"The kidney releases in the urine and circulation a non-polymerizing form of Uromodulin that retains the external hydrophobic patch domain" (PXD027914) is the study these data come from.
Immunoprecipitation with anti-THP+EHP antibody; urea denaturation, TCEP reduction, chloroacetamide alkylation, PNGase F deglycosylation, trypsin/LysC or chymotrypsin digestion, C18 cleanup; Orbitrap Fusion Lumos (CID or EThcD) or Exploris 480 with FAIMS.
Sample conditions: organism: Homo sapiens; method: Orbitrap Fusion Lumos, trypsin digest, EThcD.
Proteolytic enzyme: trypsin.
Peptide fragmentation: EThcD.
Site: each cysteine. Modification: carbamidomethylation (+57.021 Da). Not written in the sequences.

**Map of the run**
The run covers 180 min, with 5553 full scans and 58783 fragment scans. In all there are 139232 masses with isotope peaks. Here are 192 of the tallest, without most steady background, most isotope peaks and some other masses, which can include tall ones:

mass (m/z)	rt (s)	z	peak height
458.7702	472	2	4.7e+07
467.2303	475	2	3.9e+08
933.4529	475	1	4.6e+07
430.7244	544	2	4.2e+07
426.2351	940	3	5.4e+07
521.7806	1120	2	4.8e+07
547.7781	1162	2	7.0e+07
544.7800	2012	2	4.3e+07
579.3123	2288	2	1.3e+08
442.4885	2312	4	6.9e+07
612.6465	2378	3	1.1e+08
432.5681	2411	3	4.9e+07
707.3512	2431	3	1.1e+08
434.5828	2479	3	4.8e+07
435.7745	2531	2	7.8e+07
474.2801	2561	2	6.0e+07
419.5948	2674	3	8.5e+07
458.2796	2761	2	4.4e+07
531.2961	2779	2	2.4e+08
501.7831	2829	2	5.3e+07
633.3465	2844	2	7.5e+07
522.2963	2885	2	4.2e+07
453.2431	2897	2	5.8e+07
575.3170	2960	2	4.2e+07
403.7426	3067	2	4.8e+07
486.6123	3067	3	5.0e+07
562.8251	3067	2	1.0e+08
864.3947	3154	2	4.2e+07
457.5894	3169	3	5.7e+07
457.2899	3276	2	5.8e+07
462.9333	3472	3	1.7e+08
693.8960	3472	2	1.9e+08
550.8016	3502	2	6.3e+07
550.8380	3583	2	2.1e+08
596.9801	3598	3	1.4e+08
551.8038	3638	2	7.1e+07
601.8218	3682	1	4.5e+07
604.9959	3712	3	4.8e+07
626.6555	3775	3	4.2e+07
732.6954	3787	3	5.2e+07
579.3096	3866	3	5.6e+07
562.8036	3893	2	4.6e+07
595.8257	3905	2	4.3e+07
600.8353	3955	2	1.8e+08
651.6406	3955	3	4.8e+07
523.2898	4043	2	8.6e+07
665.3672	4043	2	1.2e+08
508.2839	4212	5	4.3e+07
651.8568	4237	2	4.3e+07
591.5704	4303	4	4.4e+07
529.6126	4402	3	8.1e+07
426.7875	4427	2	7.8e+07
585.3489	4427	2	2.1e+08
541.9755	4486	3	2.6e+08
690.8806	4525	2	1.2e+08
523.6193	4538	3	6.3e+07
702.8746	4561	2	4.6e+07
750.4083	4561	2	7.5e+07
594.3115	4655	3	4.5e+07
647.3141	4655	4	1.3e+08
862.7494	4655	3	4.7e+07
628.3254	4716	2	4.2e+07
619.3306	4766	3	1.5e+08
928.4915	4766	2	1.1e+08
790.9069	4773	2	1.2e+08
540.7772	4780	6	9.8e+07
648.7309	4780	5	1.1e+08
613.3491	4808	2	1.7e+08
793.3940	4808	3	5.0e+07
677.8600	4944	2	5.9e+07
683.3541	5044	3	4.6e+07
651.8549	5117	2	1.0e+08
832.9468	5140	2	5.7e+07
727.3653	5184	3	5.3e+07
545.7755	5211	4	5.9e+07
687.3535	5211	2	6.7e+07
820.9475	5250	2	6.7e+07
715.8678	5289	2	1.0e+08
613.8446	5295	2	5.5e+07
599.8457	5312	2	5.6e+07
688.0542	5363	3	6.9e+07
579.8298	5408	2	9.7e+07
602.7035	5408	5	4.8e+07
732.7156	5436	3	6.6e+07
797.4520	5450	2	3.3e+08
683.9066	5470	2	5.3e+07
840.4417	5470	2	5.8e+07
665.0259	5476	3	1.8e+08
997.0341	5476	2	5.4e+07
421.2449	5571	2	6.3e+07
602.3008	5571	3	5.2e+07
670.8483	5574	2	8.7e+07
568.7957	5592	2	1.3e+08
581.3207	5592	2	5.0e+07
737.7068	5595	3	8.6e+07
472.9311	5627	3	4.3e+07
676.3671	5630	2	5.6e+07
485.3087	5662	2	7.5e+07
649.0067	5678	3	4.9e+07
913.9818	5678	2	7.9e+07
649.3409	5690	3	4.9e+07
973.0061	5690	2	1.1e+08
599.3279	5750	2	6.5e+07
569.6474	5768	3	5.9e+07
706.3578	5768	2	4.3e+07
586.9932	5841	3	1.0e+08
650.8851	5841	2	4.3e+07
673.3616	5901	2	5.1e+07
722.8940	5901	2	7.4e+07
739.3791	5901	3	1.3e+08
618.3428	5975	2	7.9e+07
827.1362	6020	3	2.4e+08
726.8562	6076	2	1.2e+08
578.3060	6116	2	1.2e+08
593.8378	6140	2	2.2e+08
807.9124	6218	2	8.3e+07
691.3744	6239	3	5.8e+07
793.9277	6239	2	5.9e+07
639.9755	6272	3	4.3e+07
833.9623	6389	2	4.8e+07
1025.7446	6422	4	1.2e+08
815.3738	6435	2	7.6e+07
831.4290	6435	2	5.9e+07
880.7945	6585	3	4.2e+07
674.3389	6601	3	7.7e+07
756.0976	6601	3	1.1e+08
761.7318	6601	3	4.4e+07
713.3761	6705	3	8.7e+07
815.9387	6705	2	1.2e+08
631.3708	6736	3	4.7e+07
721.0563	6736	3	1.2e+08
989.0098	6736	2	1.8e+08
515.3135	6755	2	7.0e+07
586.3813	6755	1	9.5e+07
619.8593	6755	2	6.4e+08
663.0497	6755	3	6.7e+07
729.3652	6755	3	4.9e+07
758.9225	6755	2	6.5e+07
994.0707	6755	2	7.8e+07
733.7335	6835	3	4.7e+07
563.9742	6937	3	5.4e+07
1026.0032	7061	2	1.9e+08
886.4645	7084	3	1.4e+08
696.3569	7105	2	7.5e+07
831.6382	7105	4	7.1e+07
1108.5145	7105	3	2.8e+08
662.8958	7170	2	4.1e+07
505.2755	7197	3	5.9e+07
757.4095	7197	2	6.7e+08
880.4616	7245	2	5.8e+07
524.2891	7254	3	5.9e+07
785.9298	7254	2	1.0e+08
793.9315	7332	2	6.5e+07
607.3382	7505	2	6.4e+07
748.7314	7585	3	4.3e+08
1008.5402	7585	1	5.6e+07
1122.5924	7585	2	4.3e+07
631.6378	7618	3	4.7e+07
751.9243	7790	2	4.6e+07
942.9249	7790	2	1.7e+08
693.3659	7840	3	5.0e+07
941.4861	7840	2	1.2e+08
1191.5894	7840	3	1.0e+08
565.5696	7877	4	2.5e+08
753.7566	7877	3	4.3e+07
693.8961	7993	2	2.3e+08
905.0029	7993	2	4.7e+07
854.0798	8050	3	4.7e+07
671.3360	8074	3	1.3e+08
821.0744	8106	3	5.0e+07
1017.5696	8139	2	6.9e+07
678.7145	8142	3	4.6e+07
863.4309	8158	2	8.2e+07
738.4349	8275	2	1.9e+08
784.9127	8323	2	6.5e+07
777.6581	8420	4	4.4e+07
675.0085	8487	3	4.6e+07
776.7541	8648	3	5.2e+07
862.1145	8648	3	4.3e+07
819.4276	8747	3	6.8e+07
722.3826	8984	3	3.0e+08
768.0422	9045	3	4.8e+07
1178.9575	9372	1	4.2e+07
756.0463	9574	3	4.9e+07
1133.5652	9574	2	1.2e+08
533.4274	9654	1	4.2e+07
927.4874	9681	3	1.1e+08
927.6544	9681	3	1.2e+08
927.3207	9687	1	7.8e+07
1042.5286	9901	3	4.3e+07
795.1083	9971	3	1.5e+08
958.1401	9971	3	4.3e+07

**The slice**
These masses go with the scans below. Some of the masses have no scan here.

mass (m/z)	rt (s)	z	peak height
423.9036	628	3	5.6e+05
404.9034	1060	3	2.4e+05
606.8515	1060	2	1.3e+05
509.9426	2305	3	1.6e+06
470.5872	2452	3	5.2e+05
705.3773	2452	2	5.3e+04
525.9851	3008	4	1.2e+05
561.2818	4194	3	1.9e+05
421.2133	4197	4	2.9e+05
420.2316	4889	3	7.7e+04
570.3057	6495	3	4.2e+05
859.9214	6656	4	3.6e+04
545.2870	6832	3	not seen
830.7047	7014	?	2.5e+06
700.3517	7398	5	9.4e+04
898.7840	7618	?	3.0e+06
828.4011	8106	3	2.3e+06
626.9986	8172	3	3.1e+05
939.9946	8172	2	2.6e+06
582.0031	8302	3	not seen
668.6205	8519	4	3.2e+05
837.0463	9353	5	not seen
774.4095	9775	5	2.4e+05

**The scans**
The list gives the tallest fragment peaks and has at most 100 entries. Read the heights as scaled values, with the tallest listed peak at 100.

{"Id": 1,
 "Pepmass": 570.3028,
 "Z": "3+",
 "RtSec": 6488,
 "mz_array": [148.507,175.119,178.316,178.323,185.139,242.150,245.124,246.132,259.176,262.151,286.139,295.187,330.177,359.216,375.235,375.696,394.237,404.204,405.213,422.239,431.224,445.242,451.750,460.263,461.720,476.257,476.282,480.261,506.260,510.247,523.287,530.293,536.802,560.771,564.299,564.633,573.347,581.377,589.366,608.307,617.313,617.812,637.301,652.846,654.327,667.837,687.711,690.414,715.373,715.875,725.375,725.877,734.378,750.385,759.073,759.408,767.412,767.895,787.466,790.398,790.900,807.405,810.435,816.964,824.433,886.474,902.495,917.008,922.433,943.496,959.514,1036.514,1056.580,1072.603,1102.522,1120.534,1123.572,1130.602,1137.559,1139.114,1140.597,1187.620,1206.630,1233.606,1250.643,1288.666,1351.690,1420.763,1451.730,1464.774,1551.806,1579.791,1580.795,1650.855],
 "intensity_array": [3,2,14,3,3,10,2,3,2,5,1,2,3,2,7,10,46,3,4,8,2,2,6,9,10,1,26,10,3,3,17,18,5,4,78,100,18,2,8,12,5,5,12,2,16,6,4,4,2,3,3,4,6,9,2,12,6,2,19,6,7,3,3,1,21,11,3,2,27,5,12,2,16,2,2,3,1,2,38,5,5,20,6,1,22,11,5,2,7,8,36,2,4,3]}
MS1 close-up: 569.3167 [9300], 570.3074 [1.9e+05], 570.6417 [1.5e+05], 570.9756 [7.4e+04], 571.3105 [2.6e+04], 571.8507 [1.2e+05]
Peak annotations:
m/z 175.119: y1+
m/z 262.151: y2+
m/z 375.235: y3+
m/z 476.282: y4+
m/z 589.366: y5+
m/z 295.187: y5++
m/z 690.414: y6+
m/z 787.466: y7+
m/z 394.237: y7++
m/z 902.495: y8+
m/z 451.750: y8++
m/z 959.514: y9+
m/z 480.261: y9++
m/z 1072.603: y10+
m/z 536.802: y10++
m/z 652.846: y12++
m/z 734.378: y13++
m/z 246.132: z2+
m/z 359.216: z3+
m/z 460.263: z4+
m/z 573.347: z5+
m/z 886.474: z8+
m/z 943.496: z9+
m/z 1056.580: z10+
m/z 1187.620: z11+
m/z 1288.666: z12+
m/z 1451.730: z13+
m/z 1579.791: z14+
m/z 790.398: z14++
m/z 242.150: b2+
m/z 405.213: b3+
m/z 506.260: b4+
m/z 637.301: b5+
m/z 750.385: b6+
m/z 807.405: b7+
m/z 922.433: b8+
m/z 1120.534: b10+
m/z 1233.606: b11+
m/z 259.176: c2+
m/z 422.239: c3+
m/z 523.287: c4+
m/z 654.327: c5+
m/z 767.412: c6+
m/z 824.433: c7+
m/z 1036.514: c9+
m/z 1137.559: c10+
m/z 1250.643: c11+
m/z 1351.690: c12+
m/z 1464.774: c13+
m/z 1551.806: c14+
m/z 245.124: y2-NH3+
m/z 725.375: y13-H2O++
m/z 1580.795: z14+H+
m/z 1102.522: b10-H2O+
m/z 564.299: prec-H2O+++
m/z 286.139: int IGD
m/z 564.633: prec-H2O+++ iso1
m/z 725.877: y13-H2O++ iso1
m/z 790.900: z14++ iso1
Hits:
* IQYTMIGDPTLTISR: confident

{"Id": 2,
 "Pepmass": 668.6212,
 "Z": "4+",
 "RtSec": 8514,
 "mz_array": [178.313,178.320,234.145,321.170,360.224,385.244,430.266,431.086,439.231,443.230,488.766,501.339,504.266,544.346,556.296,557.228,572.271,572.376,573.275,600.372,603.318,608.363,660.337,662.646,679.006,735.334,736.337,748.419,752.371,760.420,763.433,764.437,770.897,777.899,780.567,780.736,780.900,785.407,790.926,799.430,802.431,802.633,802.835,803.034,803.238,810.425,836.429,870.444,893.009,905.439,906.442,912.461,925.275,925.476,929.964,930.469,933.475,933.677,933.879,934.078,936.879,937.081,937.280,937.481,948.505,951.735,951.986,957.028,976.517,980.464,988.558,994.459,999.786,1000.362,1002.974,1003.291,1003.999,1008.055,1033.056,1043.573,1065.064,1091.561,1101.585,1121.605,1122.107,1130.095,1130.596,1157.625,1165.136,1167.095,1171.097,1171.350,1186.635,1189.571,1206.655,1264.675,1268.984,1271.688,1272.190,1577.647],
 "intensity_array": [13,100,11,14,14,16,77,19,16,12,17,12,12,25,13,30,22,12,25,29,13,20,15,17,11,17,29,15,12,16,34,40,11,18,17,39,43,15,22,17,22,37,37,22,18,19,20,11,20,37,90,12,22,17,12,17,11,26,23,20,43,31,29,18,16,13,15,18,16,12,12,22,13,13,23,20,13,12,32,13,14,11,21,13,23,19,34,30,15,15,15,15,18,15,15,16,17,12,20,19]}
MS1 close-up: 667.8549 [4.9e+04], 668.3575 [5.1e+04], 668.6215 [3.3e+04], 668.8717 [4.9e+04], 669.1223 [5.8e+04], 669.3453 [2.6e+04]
Peak annotations:
m/z 1165.136: y22++
m/z 1272.190: y24++
m/z 608.363: z6+
m/z 957.028: z18++
m/z 1065.064: z20++
m/z 1206.655: z23++
m/z 360.224: c3+
m/z 544.346: c5+
m/z 760.420: c7+
m/z 976.517: c18++
m/z 1033.056: c19++
m/z 1101.585: c20++
m/z 1130.095: c21++
m/z 1186.635: c22++
m/z 1271.688: c24++
m/z 1130.596: c21++ iso1
Hits:
* KDVALDTENPALHFLVNGIHGLIGK: fairly confident

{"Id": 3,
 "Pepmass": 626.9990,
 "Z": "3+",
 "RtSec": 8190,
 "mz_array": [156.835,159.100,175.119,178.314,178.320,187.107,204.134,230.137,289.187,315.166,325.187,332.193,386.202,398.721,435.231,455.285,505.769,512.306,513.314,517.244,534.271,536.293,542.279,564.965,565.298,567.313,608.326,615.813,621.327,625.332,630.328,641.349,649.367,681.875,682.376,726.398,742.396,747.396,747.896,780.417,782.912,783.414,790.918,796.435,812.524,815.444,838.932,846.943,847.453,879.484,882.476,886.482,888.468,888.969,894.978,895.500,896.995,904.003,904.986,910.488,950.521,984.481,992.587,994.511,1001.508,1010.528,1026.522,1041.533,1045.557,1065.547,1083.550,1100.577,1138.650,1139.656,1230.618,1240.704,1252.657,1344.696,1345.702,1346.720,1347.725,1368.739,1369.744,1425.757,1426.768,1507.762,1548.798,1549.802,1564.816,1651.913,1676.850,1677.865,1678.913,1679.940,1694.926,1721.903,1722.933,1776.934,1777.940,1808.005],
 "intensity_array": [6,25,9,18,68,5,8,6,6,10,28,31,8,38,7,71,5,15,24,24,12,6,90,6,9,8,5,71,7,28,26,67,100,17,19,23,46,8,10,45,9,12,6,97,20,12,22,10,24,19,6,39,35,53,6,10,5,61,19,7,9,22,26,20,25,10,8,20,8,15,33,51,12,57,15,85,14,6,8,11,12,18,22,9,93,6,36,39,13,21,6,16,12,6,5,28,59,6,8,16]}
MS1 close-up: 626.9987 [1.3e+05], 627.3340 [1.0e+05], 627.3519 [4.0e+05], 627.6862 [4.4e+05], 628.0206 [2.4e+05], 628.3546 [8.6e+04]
Peak annotations:
m/z 175.119: y1+
m/z 649.367: y5+
m/z 325.187: y5++
m/z 796.435: y6+
m/z 398.721: y6++
m/z 895.500: y7+
m/z 1010.528: y8+
m/z 505.769: y8++
m/z 625.332: y11++
m/z 681.875: y12++
m/z 747.396: y13++
m/z 1564.816: y14+
m/z 782.912: y14++
m/z 846.943: y15++
m/z 564.965: y15+++
m/z 159.100: z1+
m/z 536.293: z4+
m/z 780.417: z6+
m/z 879.484: z7+
m/z 994.511: z8+
m/z 1065.547: z9+
m/z 1346.720: z12+
m/z 1548.798: z14+
m/z 1676.850: z15+
m/z 838.932: z15++
m/z 888.468: z16++
m/z 187.107: b2+
m/z 315.166: b3+
m/z 386.202: b4+
m/z 517.244: b5+
m/z 630.328: b6+
m/z 984.481: b10+
m/z 1083.550: b11+
m/z 1230.618: b12+
m/z 204.134: c2+
m/z 332.193: c3+
m/z 534.271: c5+
m/z 815.444: c8+
m/z 886.482: c9+
m/z 1001.508: c10+
m/z 1100.577: c11+
m/z 1344.696: c13+
m/z 1507.762: c14+
m/z 1721.903: c16+
m/z 1347.725: z12+H+
m/z 1549.802: z14+H+
m/z 1677.865: z15+H+
m/z 1776.934: z16+H+
m/z 621.327: prec-NH3+++
m/z 565.298: y15+++ iso1
m/z 682.376: y12++ iso1
m/z 747.896: y13++ iso1
m/z 783.414: y14++ iso1
m/z 888.969: z16++ iso1
m/z 1345.702: c13+ iso1
m/z 1777.940: z16+H+ iso1
Hits:
* SVQAMLPAADVFPYTIR: confident

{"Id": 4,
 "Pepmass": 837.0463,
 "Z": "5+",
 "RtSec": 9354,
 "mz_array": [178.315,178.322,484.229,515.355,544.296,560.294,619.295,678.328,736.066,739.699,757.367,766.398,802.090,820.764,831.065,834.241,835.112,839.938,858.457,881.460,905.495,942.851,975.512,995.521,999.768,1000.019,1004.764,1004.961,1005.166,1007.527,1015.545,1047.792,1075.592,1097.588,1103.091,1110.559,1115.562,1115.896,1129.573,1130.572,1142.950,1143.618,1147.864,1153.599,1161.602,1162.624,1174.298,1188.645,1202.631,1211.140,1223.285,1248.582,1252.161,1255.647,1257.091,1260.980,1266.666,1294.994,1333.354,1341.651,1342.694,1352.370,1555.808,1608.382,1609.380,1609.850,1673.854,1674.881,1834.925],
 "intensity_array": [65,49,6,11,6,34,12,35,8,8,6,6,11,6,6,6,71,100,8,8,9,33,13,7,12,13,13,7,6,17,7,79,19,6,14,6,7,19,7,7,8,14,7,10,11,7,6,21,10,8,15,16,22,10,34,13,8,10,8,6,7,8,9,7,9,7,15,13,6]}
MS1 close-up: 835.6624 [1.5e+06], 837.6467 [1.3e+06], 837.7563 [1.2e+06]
Peak annotations:
m/z 678.328: y12++
m/z 839.938: y15++
m/z 560.294: y15+++
m/z 1103.091: y20++
m/z 619.295: z5+
m/z 484.229: z8++
m/z 881.460: z16++
m/z 995.521: z18++
m/z 820.764: z23+++
m/z 858.457: z24+++
m/z 1007.527: z28+++
m/z 1223.285: z33+++
m/z 1202.631: b22++
m/z 802.090: b22+++
m/z 1252.161: b23++
m/z 835.112: b23+++
m/z 942.851: b26+++
m/z 515.355: c5+
m/z 1075.592: c9+
m/z 1162.624: c10+
m/z 1161.602: c21++
m/z 1211.140: c22++
m/z 1608.382: c30++
m/z 1142.950: c32+++
m/z 1188.645: c33+++
m/z 1266.666: c35+++
m/z 757.367: z6+H+
Hits:
* IGITLHPYYSYVANIVGDKAEVVPLIPAGFNPHAYEPR: fairly confident

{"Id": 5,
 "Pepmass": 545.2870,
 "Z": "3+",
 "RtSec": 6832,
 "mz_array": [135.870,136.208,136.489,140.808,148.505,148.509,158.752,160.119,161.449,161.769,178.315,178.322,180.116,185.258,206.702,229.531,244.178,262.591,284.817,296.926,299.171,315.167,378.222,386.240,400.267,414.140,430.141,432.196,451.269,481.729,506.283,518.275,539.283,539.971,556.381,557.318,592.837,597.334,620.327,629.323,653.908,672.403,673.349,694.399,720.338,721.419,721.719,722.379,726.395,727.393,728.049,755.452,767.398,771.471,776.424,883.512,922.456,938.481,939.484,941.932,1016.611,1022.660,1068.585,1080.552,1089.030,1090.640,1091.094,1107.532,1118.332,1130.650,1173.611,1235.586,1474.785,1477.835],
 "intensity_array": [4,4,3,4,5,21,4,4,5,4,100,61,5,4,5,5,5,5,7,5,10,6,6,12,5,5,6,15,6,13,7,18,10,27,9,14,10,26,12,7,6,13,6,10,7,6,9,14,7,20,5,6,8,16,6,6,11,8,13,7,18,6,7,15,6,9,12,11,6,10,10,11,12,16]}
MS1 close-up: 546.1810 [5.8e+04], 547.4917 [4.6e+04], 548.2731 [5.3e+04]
Peak annotations:
m/z 672.403: y6+
m/z 771.471: y7+
m/z 386.240: y7++
m/z 244.178: z2+
m/z 400.267: z4+
m/z 755.452: z7+
m/z 883.512: z8+
m/z 1107.532: c8+
m/z 1235.586: c9+
m/z 1068.585: y9-NH3+
m/z 539.283: prec-H2O+++
Hits:
* QFWSWQVQQGVLK: fairly confident

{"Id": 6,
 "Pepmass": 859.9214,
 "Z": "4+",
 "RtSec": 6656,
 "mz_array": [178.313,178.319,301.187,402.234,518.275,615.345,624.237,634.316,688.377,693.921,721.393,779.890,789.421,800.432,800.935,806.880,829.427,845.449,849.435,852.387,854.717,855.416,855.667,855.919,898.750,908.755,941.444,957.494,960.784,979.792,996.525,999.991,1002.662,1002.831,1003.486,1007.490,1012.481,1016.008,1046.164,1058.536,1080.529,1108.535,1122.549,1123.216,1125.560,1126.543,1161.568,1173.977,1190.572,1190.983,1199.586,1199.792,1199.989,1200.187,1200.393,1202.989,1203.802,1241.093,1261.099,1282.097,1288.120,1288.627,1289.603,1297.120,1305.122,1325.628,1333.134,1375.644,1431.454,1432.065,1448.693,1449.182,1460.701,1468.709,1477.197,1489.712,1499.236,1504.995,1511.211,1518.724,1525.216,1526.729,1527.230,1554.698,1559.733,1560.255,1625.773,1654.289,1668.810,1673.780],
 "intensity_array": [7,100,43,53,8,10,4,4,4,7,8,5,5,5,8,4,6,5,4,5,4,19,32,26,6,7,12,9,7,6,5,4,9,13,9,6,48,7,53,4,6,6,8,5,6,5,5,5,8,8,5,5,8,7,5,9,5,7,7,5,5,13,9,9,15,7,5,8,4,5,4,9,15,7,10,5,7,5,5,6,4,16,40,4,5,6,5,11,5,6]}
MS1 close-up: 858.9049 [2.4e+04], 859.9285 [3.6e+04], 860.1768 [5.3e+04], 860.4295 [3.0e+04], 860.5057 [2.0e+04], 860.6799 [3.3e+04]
Peak annotations:
m/z 301.187: y3+
m/z 402.234: y4+
m/z 615.345: y7+
m/z 845.449: y9+
m/z 1261.099: y24++
m/z 1333.134: y26++
m/z 806.880: y31++++
m/z 957.494: z10+
m/z 1058.536: z11+
m/z 1375.644: z27++
m/z 1460.701: z29++
m/z 829.427: b8+
m/z 1007.490: b19++
m/z 518.275: c4+
m/z 688.377: c6+
m/z 789.421: c7+
m/z 1489.712: c14+
m/z 1016.008: c19++
m/z 1080.529: c20++
m/z 1190.572: c22++
m/z 1241.093: c23++
m/z 1305.122: c24++
m/z 1448.693: c27++
m/z 1477.197: c28++
m/z 1526.729: c29++
m/z 1625.773: c31++
m/z 1654.289: c32++
m/z 1559.733: b30-H2O++
m/z 855.416: prec-H2O++++
m/z 855.667: prec-NH3++++
m/z 855.919: prec-NH3++++ iso1
m/z 1449.182: c27++ iso1
m/z 1527.230: c29++ iso1
Hits:
* VICQGITGSQGSFHTQQAIEYGTQMVGGVTPGK: tentative
* VICQGITGSQGSFHTQQALEYGTQMVGGVTPGK: tentative
Leucine and isoleucine cannot be told apart here.

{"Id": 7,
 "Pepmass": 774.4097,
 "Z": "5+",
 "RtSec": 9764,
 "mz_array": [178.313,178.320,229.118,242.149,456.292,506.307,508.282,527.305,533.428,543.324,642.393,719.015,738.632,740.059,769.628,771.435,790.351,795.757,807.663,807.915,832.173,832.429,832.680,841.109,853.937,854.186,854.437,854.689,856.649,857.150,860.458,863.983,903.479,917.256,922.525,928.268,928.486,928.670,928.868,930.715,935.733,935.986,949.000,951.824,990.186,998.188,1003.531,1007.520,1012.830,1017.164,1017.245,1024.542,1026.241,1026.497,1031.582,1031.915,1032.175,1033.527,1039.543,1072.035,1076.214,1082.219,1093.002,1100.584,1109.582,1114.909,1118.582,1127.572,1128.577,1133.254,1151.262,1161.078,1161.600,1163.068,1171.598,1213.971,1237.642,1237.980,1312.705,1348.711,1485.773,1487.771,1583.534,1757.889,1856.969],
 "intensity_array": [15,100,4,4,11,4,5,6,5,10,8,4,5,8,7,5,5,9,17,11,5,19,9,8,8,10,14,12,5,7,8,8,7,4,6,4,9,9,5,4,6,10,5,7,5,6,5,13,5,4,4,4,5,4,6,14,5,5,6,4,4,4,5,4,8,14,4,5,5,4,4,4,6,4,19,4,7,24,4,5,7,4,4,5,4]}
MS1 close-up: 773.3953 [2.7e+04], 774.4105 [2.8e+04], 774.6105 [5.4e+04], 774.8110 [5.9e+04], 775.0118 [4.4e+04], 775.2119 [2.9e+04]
Peak annotations:
m/z 456.292: y4+
m/z 543.324: y5+
m/z 642.393: y6+
m/z 771.435: y7+
m/z 508.282: y9++
m/z 527.305: z5+
m/z 1072.035: z18++
m/z 1128.577: z19++
m/z 841.109: z21+++
m/z 1127.572: z28+++
m/z 242.149: b2+
m/z 951.824: b23+++
m/z 1076.214: b26+++
m/z 1007.520: c8+
m/z 1348.711: c11+
m/z 1485.773: c12+
m/z 863.983: c14++
m/z 1109.582: c18++
m/z 740.059: c18+++
m/z 860.458: c21+++
m/z 1114.909: c27+++
m/z 1213.971: c30+++
m/z 1237.642: c31+++
m/z 1161.600: y10-NH3+
m/z 1237.980: c31+++ iso1
Hits:
* LQVMIFEELVEHKLEQPHFITQYPFEVSPLAR: confident

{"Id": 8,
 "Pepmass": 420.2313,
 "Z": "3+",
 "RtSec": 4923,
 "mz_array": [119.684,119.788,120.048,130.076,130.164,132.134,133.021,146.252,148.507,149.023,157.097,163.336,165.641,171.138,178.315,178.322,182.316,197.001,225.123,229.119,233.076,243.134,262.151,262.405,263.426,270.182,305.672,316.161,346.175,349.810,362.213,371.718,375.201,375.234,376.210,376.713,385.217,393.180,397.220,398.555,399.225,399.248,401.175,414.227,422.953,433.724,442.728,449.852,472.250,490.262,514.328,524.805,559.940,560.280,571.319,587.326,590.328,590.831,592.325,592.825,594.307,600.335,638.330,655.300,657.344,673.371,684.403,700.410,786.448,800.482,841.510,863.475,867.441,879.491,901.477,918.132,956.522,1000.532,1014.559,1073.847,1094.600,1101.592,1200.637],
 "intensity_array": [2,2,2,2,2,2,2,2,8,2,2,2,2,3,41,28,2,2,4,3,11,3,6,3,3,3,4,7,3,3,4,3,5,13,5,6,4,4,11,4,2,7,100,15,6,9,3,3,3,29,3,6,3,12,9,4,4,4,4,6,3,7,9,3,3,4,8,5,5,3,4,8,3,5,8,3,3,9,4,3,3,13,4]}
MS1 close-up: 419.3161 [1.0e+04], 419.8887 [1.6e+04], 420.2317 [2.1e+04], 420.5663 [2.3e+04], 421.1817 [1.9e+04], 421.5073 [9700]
Peak annotations:
m/z 262.151: y2+
m/z 375.234: y3+
m/z 490.262: y4+
m/z 879.491: y7+
m/z 587.326: z5+
m/z 700.410: z6+
m/z 863.475: z7+
m/z 1000.532: z8+
m/z 243.134: b2+
m/z 385.217: b6++
m/z 442.728: b7++
m/z 397.220: c3+
m/z 560.280: c4+
m/z 673.371: c5+
m/z 786.448: c6+
m/z 901.477: c7+
m/z 1014.559: c8+
m/z 1101.592: c9+
m/z 472.250: y4-H2O+
m/z 225.123: b2-H2O+
m/z 638.330: b5-H2O+
m/z 376.210: b6-H2O++
m/z 433.724: b7-H2O++
m/z 414.227: prec-H2O+++
Hits:
* ELHYLLDLSR: confident

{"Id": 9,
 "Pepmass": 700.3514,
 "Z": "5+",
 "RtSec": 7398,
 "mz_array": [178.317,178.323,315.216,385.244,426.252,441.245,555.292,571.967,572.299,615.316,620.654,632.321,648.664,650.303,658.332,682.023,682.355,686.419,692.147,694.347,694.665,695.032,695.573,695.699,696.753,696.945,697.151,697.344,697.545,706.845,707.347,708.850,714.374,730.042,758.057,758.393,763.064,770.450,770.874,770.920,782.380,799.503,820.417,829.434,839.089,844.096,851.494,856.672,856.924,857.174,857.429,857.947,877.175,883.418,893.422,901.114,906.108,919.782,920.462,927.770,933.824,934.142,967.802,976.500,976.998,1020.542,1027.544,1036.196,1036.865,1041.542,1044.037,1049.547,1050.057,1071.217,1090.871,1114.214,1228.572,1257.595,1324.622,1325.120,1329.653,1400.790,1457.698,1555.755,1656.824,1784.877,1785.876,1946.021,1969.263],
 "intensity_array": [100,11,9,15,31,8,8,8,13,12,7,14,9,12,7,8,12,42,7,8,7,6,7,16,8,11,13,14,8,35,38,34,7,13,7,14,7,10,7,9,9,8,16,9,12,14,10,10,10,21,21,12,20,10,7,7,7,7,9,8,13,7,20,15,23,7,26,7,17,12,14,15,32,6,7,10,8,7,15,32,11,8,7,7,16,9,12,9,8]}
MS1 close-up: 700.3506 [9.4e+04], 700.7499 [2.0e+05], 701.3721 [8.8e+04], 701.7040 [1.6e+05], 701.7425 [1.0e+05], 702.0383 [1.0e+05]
Peak annotations:
m/z 730.042: y19+++
m/z 763.064: y20+++
m/z 844.096: y22+++
m/z 1041.542: y28+++
m/z 851.494: z8+
m/z 426.252: z8++
m/z 571.967: z15+++
m/z 648.664: z17+++
m/z 1036.196: z28+++
m/z 782.380: b7+
m/z 1228.572: c11+
m/z 1555.755: c14+
m/z 1324.622: c23++
m/z 883.418: c23+++
m/z 967.802: c25+++
m/z 1114.214: c30+++
m/z 696.753: prec-H2O^5
m/z 696.945: prec-NH3^5
m/z 572.299: z15+++ iso1
m/z 697.151: prec-NH3^5 iso1
m/z 1325.120: c23++ iso1
Hits:
* QCSLPPVGEGWVEVTETHLGWMHRPLPASAR: fairly confident

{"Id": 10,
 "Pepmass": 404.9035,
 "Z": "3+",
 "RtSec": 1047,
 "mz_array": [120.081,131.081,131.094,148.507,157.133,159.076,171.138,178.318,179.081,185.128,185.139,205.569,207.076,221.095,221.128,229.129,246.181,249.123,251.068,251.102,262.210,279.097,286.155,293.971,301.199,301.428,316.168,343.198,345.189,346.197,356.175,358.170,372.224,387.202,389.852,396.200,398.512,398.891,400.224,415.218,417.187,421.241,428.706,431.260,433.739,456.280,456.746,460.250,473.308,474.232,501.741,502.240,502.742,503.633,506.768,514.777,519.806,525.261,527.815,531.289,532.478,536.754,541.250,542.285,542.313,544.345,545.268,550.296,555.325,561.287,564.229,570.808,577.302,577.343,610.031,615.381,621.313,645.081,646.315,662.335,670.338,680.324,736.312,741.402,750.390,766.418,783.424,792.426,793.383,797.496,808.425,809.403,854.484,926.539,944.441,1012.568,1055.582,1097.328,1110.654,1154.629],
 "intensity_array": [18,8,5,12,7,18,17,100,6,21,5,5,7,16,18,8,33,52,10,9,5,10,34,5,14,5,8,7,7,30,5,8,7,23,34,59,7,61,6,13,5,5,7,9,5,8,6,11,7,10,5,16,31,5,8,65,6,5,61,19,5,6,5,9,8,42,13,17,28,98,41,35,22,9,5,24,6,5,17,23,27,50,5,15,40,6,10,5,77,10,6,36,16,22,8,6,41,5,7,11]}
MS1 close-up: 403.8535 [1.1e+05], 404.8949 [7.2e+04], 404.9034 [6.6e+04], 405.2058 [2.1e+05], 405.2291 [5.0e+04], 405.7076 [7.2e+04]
Peak annotations:
m/z 372.224: y3+
m/z 527.815: y10++
m/z 131.094: z1+
m/z 741.402: z7+
m/z 854.484: z8+
m/z 519.806: z10++
m/z 555.325: z11++
m/z 159.076: b2+
m/z 343.198: b4+
m/z 456.280: b5+
m/z 421.241: b9++
m/z 473.308: c5+
m/z 544.345: c6+
m/z 615.381: c7+
m/z 542.313: c11++
m/z 1110.654: z11+H+
m/z 131.081: a2+
Hits:
* SAALLAAKDPQK: fairly confident

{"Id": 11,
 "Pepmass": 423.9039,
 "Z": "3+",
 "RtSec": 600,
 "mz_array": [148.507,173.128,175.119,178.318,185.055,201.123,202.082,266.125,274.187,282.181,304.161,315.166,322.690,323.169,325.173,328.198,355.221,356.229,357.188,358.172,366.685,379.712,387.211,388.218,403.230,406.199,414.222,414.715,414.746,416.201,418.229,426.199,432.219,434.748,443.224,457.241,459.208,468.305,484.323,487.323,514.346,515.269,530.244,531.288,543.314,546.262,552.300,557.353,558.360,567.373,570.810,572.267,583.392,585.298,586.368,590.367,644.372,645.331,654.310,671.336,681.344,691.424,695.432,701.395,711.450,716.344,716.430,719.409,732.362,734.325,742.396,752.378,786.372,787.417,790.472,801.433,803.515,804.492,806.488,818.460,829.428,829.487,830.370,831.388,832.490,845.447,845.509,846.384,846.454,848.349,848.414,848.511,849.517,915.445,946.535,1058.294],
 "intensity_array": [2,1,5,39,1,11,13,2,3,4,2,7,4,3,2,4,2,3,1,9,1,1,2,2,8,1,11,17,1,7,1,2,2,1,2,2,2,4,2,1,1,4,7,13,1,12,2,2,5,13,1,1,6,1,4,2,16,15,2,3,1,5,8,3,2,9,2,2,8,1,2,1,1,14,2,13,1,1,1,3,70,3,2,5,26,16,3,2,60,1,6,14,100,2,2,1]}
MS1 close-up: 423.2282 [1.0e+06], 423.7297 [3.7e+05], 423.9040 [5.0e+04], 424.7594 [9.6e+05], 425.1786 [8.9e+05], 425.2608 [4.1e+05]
Peak annotations: none
Hits: no reliable match

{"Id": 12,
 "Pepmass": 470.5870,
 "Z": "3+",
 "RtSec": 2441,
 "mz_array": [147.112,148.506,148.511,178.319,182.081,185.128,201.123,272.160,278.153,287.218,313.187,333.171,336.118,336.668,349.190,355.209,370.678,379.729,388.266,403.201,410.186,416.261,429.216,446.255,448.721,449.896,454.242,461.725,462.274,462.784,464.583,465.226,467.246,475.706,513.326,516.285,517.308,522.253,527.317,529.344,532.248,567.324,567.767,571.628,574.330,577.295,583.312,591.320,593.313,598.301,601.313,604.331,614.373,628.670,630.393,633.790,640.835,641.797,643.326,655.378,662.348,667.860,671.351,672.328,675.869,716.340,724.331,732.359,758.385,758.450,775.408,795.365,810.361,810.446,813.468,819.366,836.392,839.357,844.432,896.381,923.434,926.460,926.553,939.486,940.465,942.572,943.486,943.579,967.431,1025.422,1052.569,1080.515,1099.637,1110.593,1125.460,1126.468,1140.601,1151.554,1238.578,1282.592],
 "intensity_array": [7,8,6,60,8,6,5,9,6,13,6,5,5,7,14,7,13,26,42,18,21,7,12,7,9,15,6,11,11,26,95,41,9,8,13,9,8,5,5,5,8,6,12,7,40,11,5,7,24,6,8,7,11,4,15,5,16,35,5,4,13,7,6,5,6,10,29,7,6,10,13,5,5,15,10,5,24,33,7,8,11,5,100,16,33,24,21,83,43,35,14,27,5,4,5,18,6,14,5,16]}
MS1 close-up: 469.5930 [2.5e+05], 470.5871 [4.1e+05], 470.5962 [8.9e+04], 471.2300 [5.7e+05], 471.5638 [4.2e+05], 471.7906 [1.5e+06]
Peak annotations:
m/z 147.112: y1+
m/z 732.359: y6+
m/z 1110.593: y9+
m/z 591.320: y10++
m/z 601.313: z5+
m/z 716.340: z6+
m/z 844.432: z7+
m/z 583.312: z10++
m/z 454.242: c4+
m/z 567.324: c5+
m/z 810.446: c7+
m/z 939.486: c8+
m/z 1052.569: c9+
m/z 640.835: c11++
m/z 775.408: b7-H2O+
m/z 201.123: a2+
m/z 272.160: a3+
m/z 464.583: prec-H2O+++
Hits:
* EVAHLKDELMPK: confident
Likely also present: LRTEGDM[Oxidation]MLAMK (3+, m/z 471.23): y2+ 278.153, y3+ 349.190, y4+ 462.274, y5+ 593.313, b6+ 672.328, b7+ 819.366

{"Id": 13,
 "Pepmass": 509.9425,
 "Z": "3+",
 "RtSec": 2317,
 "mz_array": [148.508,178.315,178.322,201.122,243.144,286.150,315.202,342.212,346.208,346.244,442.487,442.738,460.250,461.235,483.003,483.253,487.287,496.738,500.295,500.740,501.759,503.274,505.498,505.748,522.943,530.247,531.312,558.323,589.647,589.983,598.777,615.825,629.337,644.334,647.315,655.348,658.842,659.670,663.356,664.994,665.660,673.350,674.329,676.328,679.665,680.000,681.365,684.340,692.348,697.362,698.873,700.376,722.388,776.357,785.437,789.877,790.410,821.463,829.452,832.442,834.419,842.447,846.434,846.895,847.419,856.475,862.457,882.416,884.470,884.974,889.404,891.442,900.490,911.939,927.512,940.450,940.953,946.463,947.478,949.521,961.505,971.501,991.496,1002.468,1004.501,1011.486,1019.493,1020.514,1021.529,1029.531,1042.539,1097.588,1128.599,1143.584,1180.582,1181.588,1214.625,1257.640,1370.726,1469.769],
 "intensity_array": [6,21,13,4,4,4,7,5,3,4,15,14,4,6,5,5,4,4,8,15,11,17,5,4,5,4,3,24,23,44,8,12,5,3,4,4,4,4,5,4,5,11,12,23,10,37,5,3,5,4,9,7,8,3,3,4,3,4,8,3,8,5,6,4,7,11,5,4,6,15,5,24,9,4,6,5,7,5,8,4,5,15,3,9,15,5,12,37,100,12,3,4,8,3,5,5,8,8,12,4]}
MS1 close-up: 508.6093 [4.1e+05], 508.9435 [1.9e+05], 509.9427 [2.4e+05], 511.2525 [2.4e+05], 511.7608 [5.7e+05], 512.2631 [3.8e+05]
Peak annotations:
m/z 615.825: y11++
m/z 500.295: z4+
m/z 629.337: z5+
m/z 700.376: z6+
m/z 856.475: z7+
m/z 971.501: z8+
m/z 1042.539: z9+
m/z 1143.584: z10+
m/z 1214.625: z11+
m/z 315.202: c3+
m/z 487.287: c5+
m/z 558.323: c6+
m/z 673.350: c7+
m/z 829.452: c8+
m/z 900.490: c9+
m/z 1029.531: c10+
m/z 1128.599: c11+
m/z 1257.640: c12+
m/z 1370.726: c13+
Hits:
* VPTATADRAEVEIR: confident

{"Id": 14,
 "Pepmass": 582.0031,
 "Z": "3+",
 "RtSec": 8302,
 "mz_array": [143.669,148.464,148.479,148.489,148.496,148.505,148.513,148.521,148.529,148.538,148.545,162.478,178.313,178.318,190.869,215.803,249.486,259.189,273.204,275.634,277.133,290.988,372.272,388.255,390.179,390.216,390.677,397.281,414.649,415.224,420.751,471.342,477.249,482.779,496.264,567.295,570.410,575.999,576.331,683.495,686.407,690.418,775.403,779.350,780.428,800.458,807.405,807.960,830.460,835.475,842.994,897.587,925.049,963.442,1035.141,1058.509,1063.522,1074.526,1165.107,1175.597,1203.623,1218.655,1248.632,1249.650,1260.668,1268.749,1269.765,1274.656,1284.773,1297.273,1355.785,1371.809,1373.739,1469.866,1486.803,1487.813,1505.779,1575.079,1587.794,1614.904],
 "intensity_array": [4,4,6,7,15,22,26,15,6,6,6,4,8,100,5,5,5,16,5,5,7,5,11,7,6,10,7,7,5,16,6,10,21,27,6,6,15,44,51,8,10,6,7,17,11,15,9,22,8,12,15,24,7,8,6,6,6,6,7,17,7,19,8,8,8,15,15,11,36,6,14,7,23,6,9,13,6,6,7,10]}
Peak annotations:
m/z 1284.773: y11+
m/z 1371.809: y12+
m/z 686.407: y12++
m/z 259.189: z2+
m/z 372.272: z3+
m/z 471.342: z4+
m/z 570.410: z5+
m/z 683.495: z6+
m/z 897.587: z8+
m/z 1268.749: z11+
m/z 1355.785: z12+
m/z 800.458: z14++
m/z 277.133: c2+
m/z 390.216: c3+
m/z 477.249: c4+
m/z 963.442: c8+
m/z 1175.597: c10+
m/z 1274.656: c11+
m/z 1373.739: c12+
m/z 1486.803: c13+
m/z 1614.904: c14+
m/z 807.960: c14++
m/z 1269.765: z11+H+
m/z 575.999: prec-H2O+++
m/z 576.331: prec-NH3+++
m/z 1487.813: c13+ iso1
Hits:
* QMISELEDVLVVLKK: confident

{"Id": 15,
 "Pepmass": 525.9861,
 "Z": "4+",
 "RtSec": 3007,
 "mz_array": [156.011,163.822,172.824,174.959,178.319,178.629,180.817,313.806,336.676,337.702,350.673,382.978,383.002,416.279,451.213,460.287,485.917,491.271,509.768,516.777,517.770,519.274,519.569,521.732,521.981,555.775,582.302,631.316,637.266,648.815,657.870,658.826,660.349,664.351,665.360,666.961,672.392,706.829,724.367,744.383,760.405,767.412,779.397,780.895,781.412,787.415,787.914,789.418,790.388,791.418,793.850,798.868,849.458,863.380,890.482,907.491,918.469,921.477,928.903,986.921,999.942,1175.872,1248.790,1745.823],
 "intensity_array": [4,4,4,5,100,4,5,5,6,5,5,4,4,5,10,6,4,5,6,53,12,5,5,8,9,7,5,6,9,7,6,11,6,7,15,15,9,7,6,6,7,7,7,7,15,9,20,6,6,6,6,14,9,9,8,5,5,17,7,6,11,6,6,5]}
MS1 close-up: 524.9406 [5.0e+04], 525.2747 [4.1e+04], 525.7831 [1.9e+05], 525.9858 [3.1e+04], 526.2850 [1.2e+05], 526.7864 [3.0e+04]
Peak annotations:
m/z 637.266: y10++
m/z 350.673: b6++
m/z 555.775: c9++
m/z 648.815: c10++
m/z 798.868: c13++
m/z 863.380: c14++
m/z 928.903: c15++
m/z 521.732: prec-NH3++++
m/z 521.981: prec-NH3++++ iso1
Hits:
* SHFQSLQQHWDANEMDK: fairly confident

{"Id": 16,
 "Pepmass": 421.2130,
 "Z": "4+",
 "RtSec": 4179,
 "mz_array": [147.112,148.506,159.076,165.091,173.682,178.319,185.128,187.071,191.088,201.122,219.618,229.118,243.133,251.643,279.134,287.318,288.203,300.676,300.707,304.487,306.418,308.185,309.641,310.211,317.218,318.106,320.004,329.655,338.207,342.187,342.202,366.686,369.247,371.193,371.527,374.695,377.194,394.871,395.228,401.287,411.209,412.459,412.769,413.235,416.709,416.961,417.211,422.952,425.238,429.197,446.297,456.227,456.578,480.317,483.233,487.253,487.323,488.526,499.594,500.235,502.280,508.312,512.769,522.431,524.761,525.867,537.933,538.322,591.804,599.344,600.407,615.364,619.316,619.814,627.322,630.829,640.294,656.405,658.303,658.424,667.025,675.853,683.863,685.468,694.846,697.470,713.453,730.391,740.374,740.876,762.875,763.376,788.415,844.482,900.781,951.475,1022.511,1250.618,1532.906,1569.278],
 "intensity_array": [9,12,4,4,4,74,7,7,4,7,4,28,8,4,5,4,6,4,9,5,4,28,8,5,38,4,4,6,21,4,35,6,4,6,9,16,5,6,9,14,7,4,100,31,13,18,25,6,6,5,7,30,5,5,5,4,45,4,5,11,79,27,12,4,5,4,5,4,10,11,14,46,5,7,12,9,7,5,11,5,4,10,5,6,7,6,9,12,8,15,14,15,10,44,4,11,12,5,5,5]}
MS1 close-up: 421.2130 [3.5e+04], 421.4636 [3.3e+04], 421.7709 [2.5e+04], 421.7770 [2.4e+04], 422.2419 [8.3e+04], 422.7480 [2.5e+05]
Peak annotations:
m/z 374.695: y6++
m/z 456.227: y7++
m/z 304.487: y7+++
m/z 512.769: y8++
m/z 371.193: y9+++
m/z 591.804: y10++
m/z 394.871: y10+++
m/z 627.322: y11++
m/z 683.863: y12++
m/z 366.686: z6++
m/z 619.316: z11++
m/z 675.853: z12++
m/z 740.374: z13++
m/z 187.071: b2+
m/z 429.197: b4+
m/z 500.235: b5+
m/z 658.303: b7+
m/z 788.415: c8+
m/z 951.475: c9+
m/z 1022.511: c10+
m/z 1250.618: c12+
m/z 762.875: c14++
m/z 640.294: b7-H2O+
m/z 159.076: a2+
m/z 416.709: prec-H2O++++
m/z 416.961: prec-H2O++++ iso1
m/z 417.211: prec-H2O++++ iso2
m/z 619.814: z11++ iso1
m/z 763.376: c14++ iso1
Hits:
* ADEIAASLYALDHHR: confident

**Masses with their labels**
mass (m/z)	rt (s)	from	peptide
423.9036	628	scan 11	no label
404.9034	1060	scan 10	SAALLAAKDPQK
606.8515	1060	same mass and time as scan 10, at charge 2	SAALLAAKDPQK
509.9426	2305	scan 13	VPTATADRAEVEIR
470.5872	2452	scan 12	EVAHLKDELMPK
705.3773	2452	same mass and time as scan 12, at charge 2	EVAHLKDELMPK
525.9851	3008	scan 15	SHFQSLQQHWDANEMDK
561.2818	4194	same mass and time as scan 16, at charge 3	ADEIAASLYALDHHR
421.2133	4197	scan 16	ADEIAASLYALDHHR
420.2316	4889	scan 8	ELHYLLDLSR
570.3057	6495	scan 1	IQYTMIGDPTLTISR
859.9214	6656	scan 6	VICQGITGSQGSFHTQQAIEYGTQMVGGVTPGK (I or L uncertain)
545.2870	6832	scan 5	QFWSWQVQQGVLK
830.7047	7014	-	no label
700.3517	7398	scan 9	QCSLPPVGEGWVEVTETHLGWMHRPLPASAR
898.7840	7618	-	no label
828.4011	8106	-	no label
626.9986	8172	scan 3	SVQAMLPAADVFPYTIR
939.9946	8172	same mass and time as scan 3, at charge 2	SVQAMLPAADVFPYTIR
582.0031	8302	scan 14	QMISELEDVLVVLKK
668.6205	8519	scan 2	KDVALDTENPALHFLVNGIHGLIGK
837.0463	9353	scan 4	IGITLHPYYSYVANIVGDKAEVVPLIPAGFNPHAYEPR
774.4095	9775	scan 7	LQVMIFEELVEHKLEQPHFITQYPFEVSPLAR